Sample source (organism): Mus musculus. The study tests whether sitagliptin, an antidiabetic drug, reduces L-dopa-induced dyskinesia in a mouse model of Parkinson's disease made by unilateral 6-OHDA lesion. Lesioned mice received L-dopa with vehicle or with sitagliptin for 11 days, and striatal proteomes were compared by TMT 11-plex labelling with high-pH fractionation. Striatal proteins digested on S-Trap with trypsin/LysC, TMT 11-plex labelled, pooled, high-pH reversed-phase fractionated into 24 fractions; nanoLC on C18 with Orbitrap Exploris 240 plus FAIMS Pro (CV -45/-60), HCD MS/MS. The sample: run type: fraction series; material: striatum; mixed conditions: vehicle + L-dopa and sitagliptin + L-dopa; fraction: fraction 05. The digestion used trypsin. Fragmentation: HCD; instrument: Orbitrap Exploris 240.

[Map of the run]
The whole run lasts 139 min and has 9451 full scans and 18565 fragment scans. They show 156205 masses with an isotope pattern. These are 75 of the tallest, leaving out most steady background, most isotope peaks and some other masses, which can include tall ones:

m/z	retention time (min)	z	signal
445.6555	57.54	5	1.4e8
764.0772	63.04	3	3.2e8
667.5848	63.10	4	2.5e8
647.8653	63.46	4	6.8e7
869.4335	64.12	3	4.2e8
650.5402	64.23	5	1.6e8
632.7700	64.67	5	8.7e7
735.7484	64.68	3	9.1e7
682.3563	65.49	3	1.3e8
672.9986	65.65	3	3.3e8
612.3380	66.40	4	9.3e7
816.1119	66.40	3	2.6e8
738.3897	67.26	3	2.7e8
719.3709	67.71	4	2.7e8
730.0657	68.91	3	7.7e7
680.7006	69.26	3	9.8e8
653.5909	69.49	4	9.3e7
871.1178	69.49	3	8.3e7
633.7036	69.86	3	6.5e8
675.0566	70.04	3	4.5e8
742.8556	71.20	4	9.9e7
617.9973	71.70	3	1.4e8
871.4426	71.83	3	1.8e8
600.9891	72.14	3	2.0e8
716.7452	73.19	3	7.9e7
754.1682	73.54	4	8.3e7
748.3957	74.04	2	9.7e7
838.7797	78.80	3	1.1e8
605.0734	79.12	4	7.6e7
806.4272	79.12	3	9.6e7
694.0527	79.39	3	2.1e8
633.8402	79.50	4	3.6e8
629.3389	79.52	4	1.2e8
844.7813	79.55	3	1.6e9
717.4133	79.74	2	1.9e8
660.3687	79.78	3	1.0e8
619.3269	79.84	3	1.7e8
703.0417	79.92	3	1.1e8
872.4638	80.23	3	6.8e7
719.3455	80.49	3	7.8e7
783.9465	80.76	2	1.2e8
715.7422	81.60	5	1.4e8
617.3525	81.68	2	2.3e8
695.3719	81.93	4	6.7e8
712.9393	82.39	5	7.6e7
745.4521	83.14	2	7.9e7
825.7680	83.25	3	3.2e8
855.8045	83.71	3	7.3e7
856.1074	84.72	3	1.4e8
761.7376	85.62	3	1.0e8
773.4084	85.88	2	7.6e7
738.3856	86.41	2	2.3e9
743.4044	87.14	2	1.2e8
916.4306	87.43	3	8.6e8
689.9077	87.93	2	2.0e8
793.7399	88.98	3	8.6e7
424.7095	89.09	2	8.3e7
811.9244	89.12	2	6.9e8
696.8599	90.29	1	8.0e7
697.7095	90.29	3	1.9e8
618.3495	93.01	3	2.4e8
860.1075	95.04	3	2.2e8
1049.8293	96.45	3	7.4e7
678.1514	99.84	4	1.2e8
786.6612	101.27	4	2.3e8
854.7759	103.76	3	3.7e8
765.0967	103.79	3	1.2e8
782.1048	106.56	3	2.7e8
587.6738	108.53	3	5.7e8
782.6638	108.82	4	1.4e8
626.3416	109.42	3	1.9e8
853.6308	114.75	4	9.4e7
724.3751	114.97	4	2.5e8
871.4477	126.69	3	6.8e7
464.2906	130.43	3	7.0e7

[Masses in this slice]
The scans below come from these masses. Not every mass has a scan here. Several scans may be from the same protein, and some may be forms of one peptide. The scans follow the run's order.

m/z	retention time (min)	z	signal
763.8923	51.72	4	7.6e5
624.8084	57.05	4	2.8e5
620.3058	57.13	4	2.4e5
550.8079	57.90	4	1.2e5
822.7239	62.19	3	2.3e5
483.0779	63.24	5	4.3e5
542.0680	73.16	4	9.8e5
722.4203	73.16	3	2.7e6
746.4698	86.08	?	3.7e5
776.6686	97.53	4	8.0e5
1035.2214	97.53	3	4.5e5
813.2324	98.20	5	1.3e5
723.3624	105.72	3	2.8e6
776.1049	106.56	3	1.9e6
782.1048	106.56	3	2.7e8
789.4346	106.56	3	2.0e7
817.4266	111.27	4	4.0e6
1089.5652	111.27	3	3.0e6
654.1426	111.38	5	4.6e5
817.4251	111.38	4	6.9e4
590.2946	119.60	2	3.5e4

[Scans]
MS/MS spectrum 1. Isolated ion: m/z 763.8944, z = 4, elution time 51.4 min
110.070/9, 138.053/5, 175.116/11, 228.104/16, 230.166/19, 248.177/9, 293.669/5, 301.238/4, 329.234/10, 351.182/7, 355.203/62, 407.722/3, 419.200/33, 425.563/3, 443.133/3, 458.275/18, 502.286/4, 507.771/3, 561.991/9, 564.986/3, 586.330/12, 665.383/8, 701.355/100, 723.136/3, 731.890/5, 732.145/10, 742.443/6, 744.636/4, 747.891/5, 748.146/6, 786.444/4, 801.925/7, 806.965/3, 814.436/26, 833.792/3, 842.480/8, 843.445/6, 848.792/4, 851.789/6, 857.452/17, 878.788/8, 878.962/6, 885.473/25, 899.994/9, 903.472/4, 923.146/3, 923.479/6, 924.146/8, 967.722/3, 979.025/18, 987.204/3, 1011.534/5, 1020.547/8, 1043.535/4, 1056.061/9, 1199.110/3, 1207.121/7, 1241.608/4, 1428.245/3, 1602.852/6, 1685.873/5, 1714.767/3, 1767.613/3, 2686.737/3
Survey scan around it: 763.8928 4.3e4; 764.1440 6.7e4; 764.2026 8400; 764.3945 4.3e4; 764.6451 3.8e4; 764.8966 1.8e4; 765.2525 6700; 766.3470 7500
Assignments:
  175.116 y1
  419.200 y3
  329.234 b1
  458.275 b2
  586.330 b3
  701.355 b4
  814.436 b5
  885.473 b6
  878.788 b18 3+
  355.203 y3-CH4SO
  923.479 y12-NH3 2+
  1241.608 b10-CH4SO
  301.238 a1
  786.444 a5
  747.891 prec-CH4SO 4+
  230.166 intact tag
  748.146 prec-CH4SO 4+ isotope
Putative peptide: (+229.16)-VEQDLAM(+15.99)GTDAEGEK(+229.16)IK(+229.16)DPM(+15.99)R
How sure: 90%
Alternatives: none in contention

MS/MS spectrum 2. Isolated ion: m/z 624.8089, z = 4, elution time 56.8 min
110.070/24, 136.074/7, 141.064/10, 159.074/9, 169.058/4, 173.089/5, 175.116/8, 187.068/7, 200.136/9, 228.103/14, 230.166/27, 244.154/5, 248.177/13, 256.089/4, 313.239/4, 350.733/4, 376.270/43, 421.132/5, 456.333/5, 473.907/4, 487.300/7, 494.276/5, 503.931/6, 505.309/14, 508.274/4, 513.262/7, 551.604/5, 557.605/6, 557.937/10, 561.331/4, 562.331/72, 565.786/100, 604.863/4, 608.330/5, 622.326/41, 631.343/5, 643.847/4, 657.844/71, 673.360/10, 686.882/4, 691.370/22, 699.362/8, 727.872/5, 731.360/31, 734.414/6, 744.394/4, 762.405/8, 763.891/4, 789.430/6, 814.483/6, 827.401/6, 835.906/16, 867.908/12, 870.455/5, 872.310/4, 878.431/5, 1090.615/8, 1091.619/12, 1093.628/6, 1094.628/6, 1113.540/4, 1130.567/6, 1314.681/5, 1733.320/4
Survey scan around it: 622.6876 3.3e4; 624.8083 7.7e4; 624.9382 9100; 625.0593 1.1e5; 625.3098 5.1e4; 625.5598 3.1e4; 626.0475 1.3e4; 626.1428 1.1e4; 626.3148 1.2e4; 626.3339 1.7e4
Assignments:
  376.270 y1
  505.309 y2
  562.331 y3
  691.370 y4
  762.405 y5
  508.274 b6 2+
  1130.567 b7
  565.786 b7 2+
  622.326 b8 2+
  1314.681 b9
  657.844 b9 2+
  731.360 b10 2+
  867.908 b13 2+
  487.300 y2-H2O
  244.154 y2-H2O 2+
  673.360 y4-H2O
  744.394 y5-H2O
  870.455 b5-NH3
  1113.540 b7-NH3
  141.064 int(GT-H2O)
  159.074 int(GT)
  187.068 int(DA)
  421.132 int(M(+15.99)GTD)
  230.166 intact tag
Putative peptide: (+229.16)-LC(+57.02)RVEQDLAM(+15.99)GTDAEGEK(+229.16)
How sure: 99%
Alternatives: none in contention

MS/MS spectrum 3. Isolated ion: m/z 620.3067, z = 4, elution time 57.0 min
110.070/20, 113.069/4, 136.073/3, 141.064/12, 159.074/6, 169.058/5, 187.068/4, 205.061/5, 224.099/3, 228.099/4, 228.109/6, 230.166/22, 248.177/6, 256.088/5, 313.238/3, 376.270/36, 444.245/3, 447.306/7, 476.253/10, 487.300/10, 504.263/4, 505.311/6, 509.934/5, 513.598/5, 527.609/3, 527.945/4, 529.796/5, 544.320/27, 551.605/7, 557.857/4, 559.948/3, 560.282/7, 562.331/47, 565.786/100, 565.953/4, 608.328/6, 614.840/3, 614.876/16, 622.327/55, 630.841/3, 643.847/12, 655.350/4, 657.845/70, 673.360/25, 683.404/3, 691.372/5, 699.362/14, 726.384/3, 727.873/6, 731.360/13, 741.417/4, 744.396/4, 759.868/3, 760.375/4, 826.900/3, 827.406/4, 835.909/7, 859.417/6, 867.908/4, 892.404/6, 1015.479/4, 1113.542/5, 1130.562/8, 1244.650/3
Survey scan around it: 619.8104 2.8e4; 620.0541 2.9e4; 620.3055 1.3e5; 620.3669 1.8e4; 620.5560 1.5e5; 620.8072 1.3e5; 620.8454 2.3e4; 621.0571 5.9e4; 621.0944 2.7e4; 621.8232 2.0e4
Assignments: none made
Putative peptide: unidentified

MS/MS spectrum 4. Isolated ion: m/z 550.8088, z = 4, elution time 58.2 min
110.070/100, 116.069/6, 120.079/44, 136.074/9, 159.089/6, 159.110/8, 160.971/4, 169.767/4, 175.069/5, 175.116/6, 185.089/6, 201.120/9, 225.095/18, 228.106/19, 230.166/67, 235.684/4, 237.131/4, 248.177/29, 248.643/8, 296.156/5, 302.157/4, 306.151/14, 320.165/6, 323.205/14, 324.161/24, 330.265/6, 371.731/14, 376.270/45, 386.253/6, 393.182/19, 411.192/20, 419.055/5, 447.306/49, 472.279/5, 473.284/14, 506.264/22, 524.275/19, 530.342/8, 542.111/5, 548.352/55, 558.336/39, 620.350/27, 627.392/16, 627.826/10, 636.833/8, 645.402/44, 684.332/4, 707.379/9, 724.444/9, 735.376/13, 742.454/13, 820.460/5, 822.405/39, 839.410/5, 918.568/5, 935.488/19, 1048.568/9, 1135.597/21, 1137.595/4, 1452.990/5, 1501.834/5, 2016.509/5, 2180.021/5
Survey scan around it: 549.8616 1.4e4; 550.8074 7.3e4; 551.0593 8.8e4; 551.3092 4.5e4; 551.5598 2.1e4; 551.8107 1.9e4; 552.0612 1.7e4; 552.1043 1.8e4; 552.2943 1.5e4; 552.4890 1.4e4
Assignments:
  376.270 y1
  447.306 y2
  548.352 y3
  645.402 y4
  323.205 y4 2+
  742.454 y5
  371.731 y5 2+
  324.161 b3
  411.192 b4
  524.275 b5
  839.410 b8
  530.342 y3-H2O
  627.392 y4-H2O
  724.444 y5-H2O
  1048.568 y15-NH3 2+
  306.151 b3-H2O
  393.182 b4-H2O
  506.264 b5-H2O
  159.110 a2
  201.120 int(SL)
  225.095 int(HS)
  237.131 int(VH)
  296.156 int(PPT)
  473.284 int(K(+229.16)D)
  620.350 int(DFK(+229.16))
  707.379 int(SDFK(+229.16))
  735.376 int(DFK(+229.16)D)
  110.070 imm. H
  120.079 imm. F
  230.166 intact tag
Putative peptide: SVHSLISDFK(+229.16)DPPTAK(+229.16)
How sure: 99%
Alternatives: none in contention

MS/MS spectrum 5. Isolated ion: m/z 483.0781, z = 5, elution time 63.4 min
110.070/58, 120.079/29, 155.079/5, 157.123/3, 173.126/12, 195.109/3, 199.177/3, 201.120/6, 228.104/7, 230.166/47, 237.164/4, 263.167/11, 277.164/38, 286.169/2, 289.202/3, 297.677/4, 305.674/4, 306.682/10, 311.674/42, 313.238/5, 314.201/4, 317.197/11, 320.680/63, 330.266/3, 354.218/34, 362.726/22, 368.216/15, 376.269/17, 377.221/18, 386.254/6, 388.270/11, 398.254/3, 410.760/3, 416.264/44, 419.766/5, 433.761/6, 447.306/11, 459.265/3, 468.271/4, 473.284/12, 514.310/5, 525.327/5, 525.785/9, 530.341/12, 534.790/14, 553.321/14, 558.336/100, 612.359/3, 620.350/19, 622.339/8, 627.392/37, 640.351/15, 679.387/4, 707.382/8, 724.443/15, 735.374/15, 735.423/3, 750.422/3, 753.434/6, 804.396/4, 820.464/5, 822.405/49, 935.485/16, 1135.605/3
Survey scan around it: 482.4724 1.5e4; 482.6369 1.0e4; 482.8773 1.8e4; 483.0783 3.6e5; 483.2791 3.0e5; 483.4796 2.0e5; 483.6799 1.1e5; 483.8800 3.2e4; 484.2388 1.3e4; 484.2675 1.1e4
Assignments:
  376.269 y1
  447.306 y2
  530.341 y3
  627.392 y4
  314.201 y4 2+
  724.443 y5
  362.726 y5 2+
  620.350 y13 3+
  317.197 b1
  416.264 b2
  553.321 b3
  277.164 b3 2+
  640.351 b4
  320.680 b4 2+
  753.434 b5
  377.221 b5 2+
  433.761 b6 2+
  534.790 b8 2+
  398.254 b2-H2O
  622.339 b4-H2O
  311.674 b4-H2O 2+
  735.423 b5-H2O
  368.216 b5-H2O 2+
  468.271 b7-H2O 2+
  525.785 b8-H2O 2+
  289.202 a1
  388.270 a2
  525.327 a3
  612.359 a4
  155.079 int(T(-18.01)A)
  173.126 int(SL-CO)
  195.109 int(PP)
  201.120 int(SL)
  473.284 int(K(+229.16)D)
  707.382 int(SDFK(+229.16))
  735.374 int(DFK(+229.16)D)
  110.070 imm. H
  120.079 imm. F
  230.166 intact tag
Putative peptide: (+229.16)-SVHSLISDFK(+229.16)DPPT(-18.01)AK(+229.16)
How sure: 90%
Alternatives: none in contention

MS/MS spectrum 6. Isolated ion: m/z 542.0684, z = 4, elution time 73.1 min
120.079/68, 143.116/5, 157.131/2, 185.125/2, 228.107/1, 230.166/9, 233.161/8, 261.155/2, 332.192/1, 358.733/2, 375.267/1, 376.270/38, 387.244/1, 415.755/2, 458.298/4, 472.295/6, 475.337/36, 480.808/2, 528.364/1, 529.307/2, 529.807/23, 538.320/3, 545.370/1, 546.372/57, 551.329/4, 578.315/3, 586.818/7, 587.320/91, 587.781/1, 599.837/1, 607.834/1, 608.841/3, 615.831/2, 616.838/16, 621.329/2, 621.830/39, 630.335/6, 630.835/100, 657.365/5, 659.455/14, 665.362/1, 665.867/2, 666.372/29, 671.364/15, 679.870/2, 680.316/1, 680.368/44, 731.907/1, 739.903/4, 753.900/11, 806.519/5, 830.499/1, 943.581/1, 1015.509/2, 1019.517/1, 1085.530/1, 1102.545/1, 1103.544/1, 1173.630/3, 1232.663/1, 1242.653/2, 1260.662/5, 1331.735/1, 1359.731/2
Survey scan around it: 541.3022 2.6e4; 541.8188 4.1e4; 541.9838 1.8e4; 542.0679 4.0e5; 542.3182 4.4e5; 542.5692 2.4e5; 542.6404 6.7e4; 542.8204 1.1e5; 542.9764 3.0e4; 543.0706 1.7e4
Assignments:
  376.270 y1
  475.337 y2
  546.372 y3
  659.455 y4
  806.519 y5
  358.733 b2 2+
  387.244 b3 2+
  830.499 b4
  415.755 b4 2+
  943.581 b5
  472.295 b5 2+
  529.807 b6 2+
  1173.630 b7
  587.320 b7 2+
  1260.662 b8
  630.835 b8 2+
  1359.731 b9
  680.368 b9 2+
  753.900 b10 2+
  528.364 y3-H2O
  578.315 b7-H2O 2+
  1242.653 b8-H2O
  621.830 b8-H2O 2+
  671.364 b9-H2O 2+
  1232.663 a8
  1331.735 a9
  157.131 int(IA-CO)
  185.125 int(IA)
  233.161 int(FI-CO)
  261.155 int(FI)
  332.192 int(FIA)
  120.079 imm. F
  230.166 intact tag
Putative peptide: (+229.16)-K(+229.16)EGGLDDSVFIAVK(+229.16)
How sure: 99%
Alternatives: none in contention

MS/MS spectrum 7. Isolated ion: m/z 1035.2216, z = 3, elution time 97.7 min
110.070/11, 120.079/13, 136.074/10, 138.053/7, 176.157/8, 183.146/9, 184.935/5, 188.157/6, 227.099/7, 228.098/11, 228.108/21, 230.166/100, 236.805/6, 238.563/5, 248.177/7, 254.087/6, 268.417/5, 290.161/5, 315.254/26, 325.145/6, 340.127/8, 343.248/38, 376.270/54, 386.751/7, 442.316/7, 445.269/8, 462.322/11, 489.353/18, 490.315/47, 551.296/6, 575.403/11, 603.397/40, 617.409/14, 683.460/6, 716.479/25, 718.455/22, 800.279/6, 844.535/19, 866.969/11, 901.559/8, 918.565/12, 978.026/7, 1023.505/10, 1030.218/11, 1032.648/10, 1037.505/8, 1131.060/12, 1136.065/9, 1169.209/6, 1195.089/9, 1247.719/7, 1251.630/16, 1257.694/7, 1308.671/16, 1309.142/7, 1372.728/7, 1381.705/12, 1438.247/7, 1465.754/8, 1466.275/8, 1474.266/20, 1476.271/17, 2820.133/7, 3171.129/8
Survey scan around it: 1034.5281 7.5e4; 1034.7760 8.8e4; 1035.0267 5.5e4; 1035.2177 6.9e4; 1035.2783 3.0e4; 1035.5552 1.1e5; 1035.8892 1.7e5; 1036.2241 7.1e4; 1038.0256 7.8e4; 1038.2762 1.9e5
Assignments:
  376.270 y1
  489.353 y2
  617.409 y3
  718.455 y4
  918.565 y6
  1247.719 y9
  866.969 y13 2+
  343.248 b1
  490.315 b2
  603.397 b3
  716.479 b4
  844.535 b5
  901.559 b6
  315.254 a1
  462.322 a2
  575.403 a3
  227.099 int(PE)
  120.079 imm. F
  230.166 intact tag
Putative peptide: (+229.16)-LFILQGPEEDREAESELTVTQLK(+229.16)
How sure: 99%
Alternatives: none in contention

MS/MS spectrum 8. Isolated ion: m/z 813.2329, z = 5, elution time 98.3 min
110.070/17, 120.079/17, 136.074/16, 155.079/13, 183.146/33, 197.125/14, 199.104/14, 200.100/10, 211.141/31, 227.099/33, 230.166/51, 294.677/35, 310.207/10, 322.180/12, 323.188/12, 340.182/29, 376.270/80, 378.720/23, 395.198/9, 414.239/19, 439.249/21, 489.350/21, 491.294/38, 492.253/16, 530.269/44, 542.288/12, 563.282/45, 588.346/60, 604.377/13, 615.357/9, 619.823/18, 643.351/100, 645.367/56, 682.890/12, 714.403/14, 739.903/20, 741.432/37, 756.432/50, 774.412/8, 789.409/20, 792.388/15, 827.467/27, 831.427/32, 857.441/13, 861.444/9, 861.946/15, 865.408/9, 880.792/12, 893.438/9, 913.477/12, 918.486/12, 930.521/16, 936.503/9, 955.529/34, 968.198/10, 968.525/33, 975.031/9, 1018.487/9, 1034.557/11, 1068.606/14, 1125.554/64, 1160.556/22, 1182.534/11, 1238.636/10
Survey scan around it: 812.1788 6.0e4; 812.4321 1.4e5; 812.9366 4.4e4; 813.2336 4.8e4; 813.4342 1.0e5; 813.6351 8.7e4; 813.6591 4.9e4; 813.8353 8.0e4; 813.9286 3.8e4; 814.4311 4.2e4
Assignments:
  376.270 y1
  491.294 y2
  588.346 y3
  294.677 y3 2+
  645.367 y4
  323.188 y4 2+
  774.412 y5
  831.427 y6
  1160.556 y9
  530.269 b3
  643.351 b4
  756.432 b5
  827.467 b6
  955.529 b7
  1068.606 b8
  968.198 b20 3+
  1018.487 y15-NH3 2+
  615.357 a4
  155.079 int(GP)
  199.104 int(PT)
  200.100 int(AQ)
  136.074 imm. Y
  230.166 intact tag
Putative peptide: (+229.16)-DNALLAQLIQDK(+229.16)LDAYK(+229.16)ADDPTMGEGPDK(+229.16)
How sure: 99%
Alternatives: none in contention

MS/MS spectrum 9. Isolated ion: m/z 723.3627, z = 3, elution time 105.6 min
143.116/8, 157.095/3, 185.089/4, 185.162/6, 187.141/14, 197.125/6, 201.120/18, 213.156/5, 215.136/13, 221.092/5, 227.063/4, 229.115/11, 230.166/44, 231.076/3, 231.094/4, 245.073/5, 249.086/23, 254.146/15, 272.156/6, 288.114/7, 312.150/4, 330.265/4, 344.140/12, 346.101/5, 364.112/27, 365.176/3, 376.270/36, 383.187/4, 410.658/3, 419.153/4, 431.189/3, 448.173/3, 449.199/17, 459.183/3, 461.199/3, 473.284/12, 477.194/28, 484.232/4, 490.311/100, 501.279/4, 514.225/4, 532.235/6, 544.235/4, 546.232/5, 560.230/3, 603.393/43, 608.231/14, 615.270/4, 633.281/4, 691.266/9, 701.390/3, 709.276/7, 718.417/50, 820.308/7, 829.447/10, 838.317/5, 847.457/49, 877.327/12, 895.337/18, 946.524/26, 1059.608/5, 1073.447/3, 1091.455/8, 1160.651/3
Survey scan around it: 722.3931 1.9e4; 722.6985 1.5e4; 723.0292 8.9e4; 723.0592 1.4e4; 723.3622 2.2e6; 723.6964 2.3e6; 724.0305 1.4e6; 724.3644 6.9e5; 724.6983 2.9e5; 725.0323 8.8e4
Assignments:
  376.270 y1
  490.311 y2
  603.393 y3
  718.417 y4
  847.457 y5
  946.524 y6
  1059.608 y7
  1160.651 y8
  249.086 b2
  364.112 b3
  477.194 b4
  608.231 b5
  709.276 b6
  838.317 b7
  895.337 b8
  473.284 y2-NH3
  701.390 y4-NH3
  829.447 y5-H2O
  185.089 b2-CH4SO
  231.076 b2-H2O
  346.101 b3-H2O
  459.183 b4-H2O
  544.235 b5-CH4SO
  691.266 b6-H2O
  820.308 b7-H2O
  877.327 b8-H2O
  1091.455 b10-H2O
  221.092 a2
  449.199 a4
  185.162 int(IV-CO)
  187.141 int(IT-CO)
  197.125 int(IT-H2O)
  201.120 int(DI-CO)
  213.156 int(IV)
  215.136 int(IT)
  227.063 int(ED-H2O)
  229.115 int(DI)
  231.094 int(TE)
  245.073 int(ED)
  254.146 int(GIT-H2O)
  272.156 int(GIT)
  288.114 int(TEG)
  344.140 int(VED)
  419.153 int(MTEG)
  461.199 int(TDIM)
  230.166 intact tag
Putative peptide: M(+15.99)TDIMTEGITIVEDINK(+229.16)
How sure: 99%
Alternatives: none in contention

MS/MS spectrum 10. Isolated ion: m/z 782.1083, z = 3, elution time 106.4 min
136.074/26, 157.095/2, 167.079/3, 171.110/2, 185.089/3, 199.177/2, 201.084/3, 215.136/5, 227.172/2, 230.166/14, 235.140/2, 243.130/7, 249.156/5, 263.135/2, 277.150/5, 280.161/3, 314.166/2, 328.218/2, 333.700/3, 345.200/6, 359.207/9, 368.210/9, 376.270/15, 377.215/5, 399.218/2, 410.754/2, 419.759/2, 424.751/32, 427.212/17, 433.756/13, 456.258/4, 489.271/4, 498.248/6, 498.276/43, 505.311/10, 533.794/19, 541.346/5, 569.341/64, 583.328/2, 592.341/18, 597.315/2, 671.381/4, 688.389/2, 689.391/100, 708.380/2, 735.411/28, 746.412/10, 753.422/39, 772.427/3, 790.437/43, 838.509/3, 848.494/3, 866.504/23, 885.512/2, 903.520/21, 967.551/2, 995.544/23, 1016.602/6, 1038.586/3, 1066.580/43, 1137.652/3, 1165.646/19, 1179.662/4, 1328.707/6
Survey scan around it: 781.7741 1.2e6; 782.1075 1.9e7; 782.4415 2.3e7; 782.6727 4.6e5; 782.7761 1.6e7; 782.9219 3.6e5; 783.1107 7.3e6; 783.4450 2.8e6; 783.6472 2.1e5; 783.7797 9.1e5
Assignments:
  376.270 y1
  505.311 y2
  592.341 y3
  689.391 y4
  345.200 y4 2+
  790.437 y5
  903.520 y6
  1016.602 y7
  1179.662 y8
  359.207 b1
  456.258 b2
  569.341 b3
  753.422 b5
  866.504 b6
  995.544 b7
  1066.580 b8
  1165.646 b9
  1328.707 b10
  671.381 y4-H2O
  772.427 y5-H2O
  885.512 y6-H2O
  735.411 b5-H2O
  848.494 b6-H2O
  541.346 a3
  838.509 a6
  967.551 a7
  1038.586 a8
  1137.652 a9
  157.095 int(PS-CO)
  167.079 int(PS-H2O)
  171.110 int(AV)
  185.089 int(PS)
  199.177 int(LI-CO)
  201.084 int(EA)
  215.136 int(IT)
  227.172 int(LI)
  235.140 int(VY-CO)
  243.130 int(LE)
  249.156 int(YL-CO)
  263.135 int(VY)
  277.150 int(YL)
  314.166 int(LEA)
  328.218 int(LIT)
  399.218 int(ITPS)
  427.212 int(PSLE)
  498.248 int(PSLEA)
  597.315 int(PSLEAV)
  136.074 imm. Y
  230.166 intact tag
Putative peptide: (+229.16)-EPLPSLEAVYLITPSEK(+229.16)
How sure: 99%
Alternatives: none in contention

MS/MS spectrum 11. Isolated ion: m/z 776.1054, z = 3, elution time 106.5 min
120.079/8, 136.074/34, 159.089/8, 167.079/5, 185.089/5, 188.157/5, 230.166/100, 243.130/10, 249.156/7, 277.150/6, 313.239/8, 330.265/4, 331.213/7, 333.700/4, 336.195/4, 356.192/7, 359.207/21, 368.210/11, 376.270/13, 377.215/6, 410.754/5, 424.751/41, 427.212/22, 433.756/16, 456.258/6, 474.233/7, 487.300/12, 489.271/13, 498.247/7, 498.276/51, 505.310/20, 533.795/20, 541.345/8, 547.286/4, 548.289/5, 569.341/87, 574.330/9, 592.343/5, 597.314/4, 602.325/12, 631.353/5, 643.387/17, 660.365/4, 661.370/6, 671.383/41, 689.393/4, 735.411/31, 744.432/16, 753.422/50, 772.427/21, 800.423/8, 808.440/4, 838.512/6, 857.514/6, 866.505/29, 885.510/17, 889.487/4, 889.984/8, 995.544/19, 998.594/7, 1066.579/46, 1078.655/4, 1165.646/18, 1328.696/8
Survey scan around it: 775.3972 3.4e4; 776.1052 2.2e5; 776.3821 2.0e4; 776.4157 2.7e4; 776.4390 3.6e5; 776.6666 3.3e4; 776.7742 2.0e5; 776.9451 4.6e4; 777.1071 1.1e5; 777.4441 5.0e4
Assignments: none made
Putative peptide: unknown

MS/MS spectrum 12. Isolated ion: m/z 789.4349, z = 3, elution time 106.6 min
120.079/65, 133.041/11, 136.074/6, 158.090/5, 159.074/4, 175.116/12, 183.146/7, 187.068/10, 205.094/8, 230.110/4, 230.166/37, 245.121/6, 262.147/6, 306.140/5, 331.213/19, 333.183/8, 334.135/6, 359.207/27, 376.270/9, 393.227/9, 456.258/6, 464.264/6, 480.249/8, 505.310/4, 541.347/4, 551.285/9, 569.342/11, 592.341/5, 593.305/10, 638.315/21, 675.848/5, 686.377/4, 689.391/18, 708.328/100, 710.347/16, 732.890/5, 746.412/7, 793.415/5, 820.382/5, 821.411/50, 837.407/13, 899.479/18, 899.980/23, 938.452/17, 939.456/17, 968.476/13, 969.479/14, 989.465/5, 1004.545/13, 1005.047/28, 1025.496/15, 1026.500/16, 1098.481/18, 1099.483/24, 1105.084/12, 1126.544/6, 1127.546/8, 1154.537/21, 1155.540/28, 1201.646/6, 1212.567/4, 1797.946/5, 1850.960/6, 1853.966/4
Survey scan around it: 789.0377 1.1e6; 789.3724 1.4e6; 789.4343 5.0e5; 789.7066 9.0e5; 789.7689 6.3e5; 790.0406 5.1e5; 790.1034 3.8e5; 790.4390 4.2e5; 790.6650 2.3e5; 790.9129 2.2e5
Assignments: none made
Putative peptide: none found

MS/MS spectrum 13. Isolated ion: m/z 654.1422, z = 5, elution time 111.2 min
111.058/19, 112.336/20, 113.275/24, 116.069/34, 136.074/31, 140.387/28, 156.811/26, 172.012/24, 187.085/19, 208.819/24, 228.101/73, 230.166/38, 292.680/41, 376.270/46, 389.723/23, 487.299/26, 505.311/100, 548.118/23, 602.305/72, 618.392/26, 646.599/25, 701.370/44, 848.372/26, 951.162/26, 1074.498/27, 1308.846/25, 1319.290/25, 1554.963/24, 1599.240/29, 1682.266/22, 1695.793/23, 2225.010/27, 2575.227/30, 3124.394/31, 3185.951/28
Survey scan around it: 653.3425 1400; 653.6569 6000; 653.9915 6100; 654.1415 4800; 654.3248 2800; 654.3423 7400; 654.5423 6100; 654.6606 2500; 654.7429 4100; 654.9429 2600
Assignments:
  376.270 y1
  505.311 y2
  618.392 y3
  951.162 y19 3+
  602.305 b3
  701.370 b4
  487.299 y2-H2O
  136.074 imm. Y
  230.166 intact tag
Putative peptide: (+229.16)-EGWVEQDPK(+229.16)EILQSVYEC(+57.02)IEK(+229.16)
How sure: 90%
Alternatives: none in contention

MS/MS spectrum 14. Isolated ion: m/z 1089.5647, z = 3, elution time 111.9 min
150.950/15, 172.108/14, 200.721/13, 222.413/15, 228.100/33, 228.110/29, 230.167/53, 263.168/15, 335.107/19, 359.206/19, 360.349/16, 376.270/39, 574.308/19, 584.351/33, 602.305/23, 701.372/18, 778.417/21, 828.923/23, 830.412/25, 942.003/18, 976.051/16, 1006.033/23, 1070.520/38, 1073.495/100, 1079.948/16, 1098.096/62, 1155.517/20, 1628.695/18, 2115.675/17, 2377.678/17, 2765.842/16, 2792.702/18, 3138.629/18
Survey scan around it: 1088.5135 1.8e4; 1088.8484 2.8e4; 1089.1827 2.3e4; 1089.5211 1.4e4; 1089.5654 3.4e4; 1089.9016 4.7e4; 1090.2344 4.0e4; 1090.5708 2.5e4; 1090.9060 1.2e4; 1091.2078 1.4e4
The same neutral mass as scan 13, in a different charge state. The peaks in common include that scan's b3, b4 and y1.
Assignments:
  376.270 y1
  778.417 y4
  1070.520 y6
  359.206 b1
  602.305 b3
  701.372 b4
  830.412 b5
  1073.495 b7
  828.923 b10 2+
  942.003 b12 2+
  1006.033 b13 2+
  574.308 a3
  584.351 int(PK(+229.16)E)
  230.167 intact tag
Putative peptide: (+229.16)-EGWVEQDPK(+229.16)EILQSVYEC(+57.02)IEK(+229.16)
How sure: 99%
Alternatives: none in contention

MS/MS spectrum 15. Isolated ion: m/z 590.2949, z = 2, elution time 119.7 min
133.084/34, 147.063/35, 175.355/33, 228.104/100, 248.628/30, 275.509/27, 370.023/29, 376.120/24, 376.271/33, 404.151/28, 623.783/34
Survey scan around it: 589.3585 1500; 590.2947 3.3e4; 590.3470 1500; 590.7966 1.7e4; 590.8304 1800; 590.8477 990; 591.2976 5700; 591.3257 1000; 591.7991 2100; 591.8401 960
Assignments:
  376.271 y1
  376.120 b3
Putative peptide: (+42.01)-M(+15.99)EGSRGQK(+229.16)
How sure: 45%
Alternatives: something else - 55%

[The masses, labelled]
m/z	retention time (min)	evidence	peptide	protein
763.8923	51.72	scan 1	(+229.16)-VEQDLAM(+15.99)GTDAEGEK(+229.16)IK(+229.16)DPM(+15.99)R	Stxbp1
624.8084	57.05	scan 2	(+229.16)-LC(+57.02)RVEQDLAM(+15.99)GTDAEGEK(+229.16)	Stxbp1
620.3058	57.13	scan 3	unlabelled	-
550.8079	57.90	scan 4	SVHSLISDFK(+229.16)DPPTAK(+229.16)	Stxbp1
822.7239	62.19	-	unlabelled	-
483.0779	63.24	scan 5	(+229.16)-SVHSLISDFK(+229.16)DPPT(-18.01)AK(+229.16)	Stxbp1
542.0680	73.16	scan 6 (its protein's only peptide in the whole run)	(+229.16)-K(+229.16)EGGLDDSVFIAVK(+229.16)	Pdzd8 (rests on one peptide)
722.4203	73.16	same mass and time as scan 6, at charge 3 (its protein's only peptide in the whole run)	(+229.16)-K(+229.16)EGGLDDSVFIAVK(+229.16)	Pdzd8 (rests on one peptide)
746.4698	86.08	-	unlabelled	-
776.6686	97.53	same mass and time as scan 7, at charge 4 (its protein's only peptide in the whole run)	(+229.16)-LFILQGPEEDREAESELTVTQLK(+229.16)	Slc4a1ap (rests on one peptide)
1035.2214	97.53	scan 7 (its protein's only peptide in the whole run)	(+229.16)-LFILQGPEEDREAESELTVTQLK(+229.16)	Slc4a1ap (rests on one peptide)
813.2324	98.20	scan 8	(+229.16)-DNALLAQLIQDK(+229.16)LDAYK(+229.16)ADDPTMGEGPDK(+229.16)	Stxbp1
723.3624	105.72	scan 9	M(+15.99)TDIMTEGITIVEDINK(+229.16)	Stxbp1
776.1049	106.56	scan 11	unlabelled	-
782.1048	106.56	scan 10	(+229.16)-EPLPSLEAVYLITPSEK(+229.16)	Stxbp1
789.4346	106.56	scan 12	unlabelled	-
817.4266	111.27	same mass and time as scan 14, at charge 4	(+229.16)-EGWVEQDPK(+229.16)EILQSVYEC(+57.02)IEK(+229.16)	Gk
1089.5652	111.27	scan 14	(+229.16)-EGWVEQDPK(+229.16)EILQSVYEC(+57.02)IEK(+229.16)	Gk
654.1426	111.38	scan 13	(+229.16)-EGWVEQDPK(+229.16)EILQSVYEC(+57.02)IEK(+229.16)	Gk
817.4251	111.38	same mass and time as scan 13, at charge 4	(+229.16)-EGWVEQDPK(+229.16)EILQSVYEC(+57.02)IEK(+229.16)	Gk
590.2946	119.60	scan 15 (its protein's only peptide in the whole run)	(+42.01)-M(+15.99)EGSRGQK(+229.16) (only a guess)	Efcab15, if the peptide is right (rests on one peptide)

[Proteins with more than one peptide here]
- Scans 1, 2, 4, 5, 8, 9 and 10: 6 peptides of Syntaxin-binding protein 1 (Stxbp1, O08599). These scans cover residues 47-63, 66-98, 197-225 and 365-388 of its 594 residues.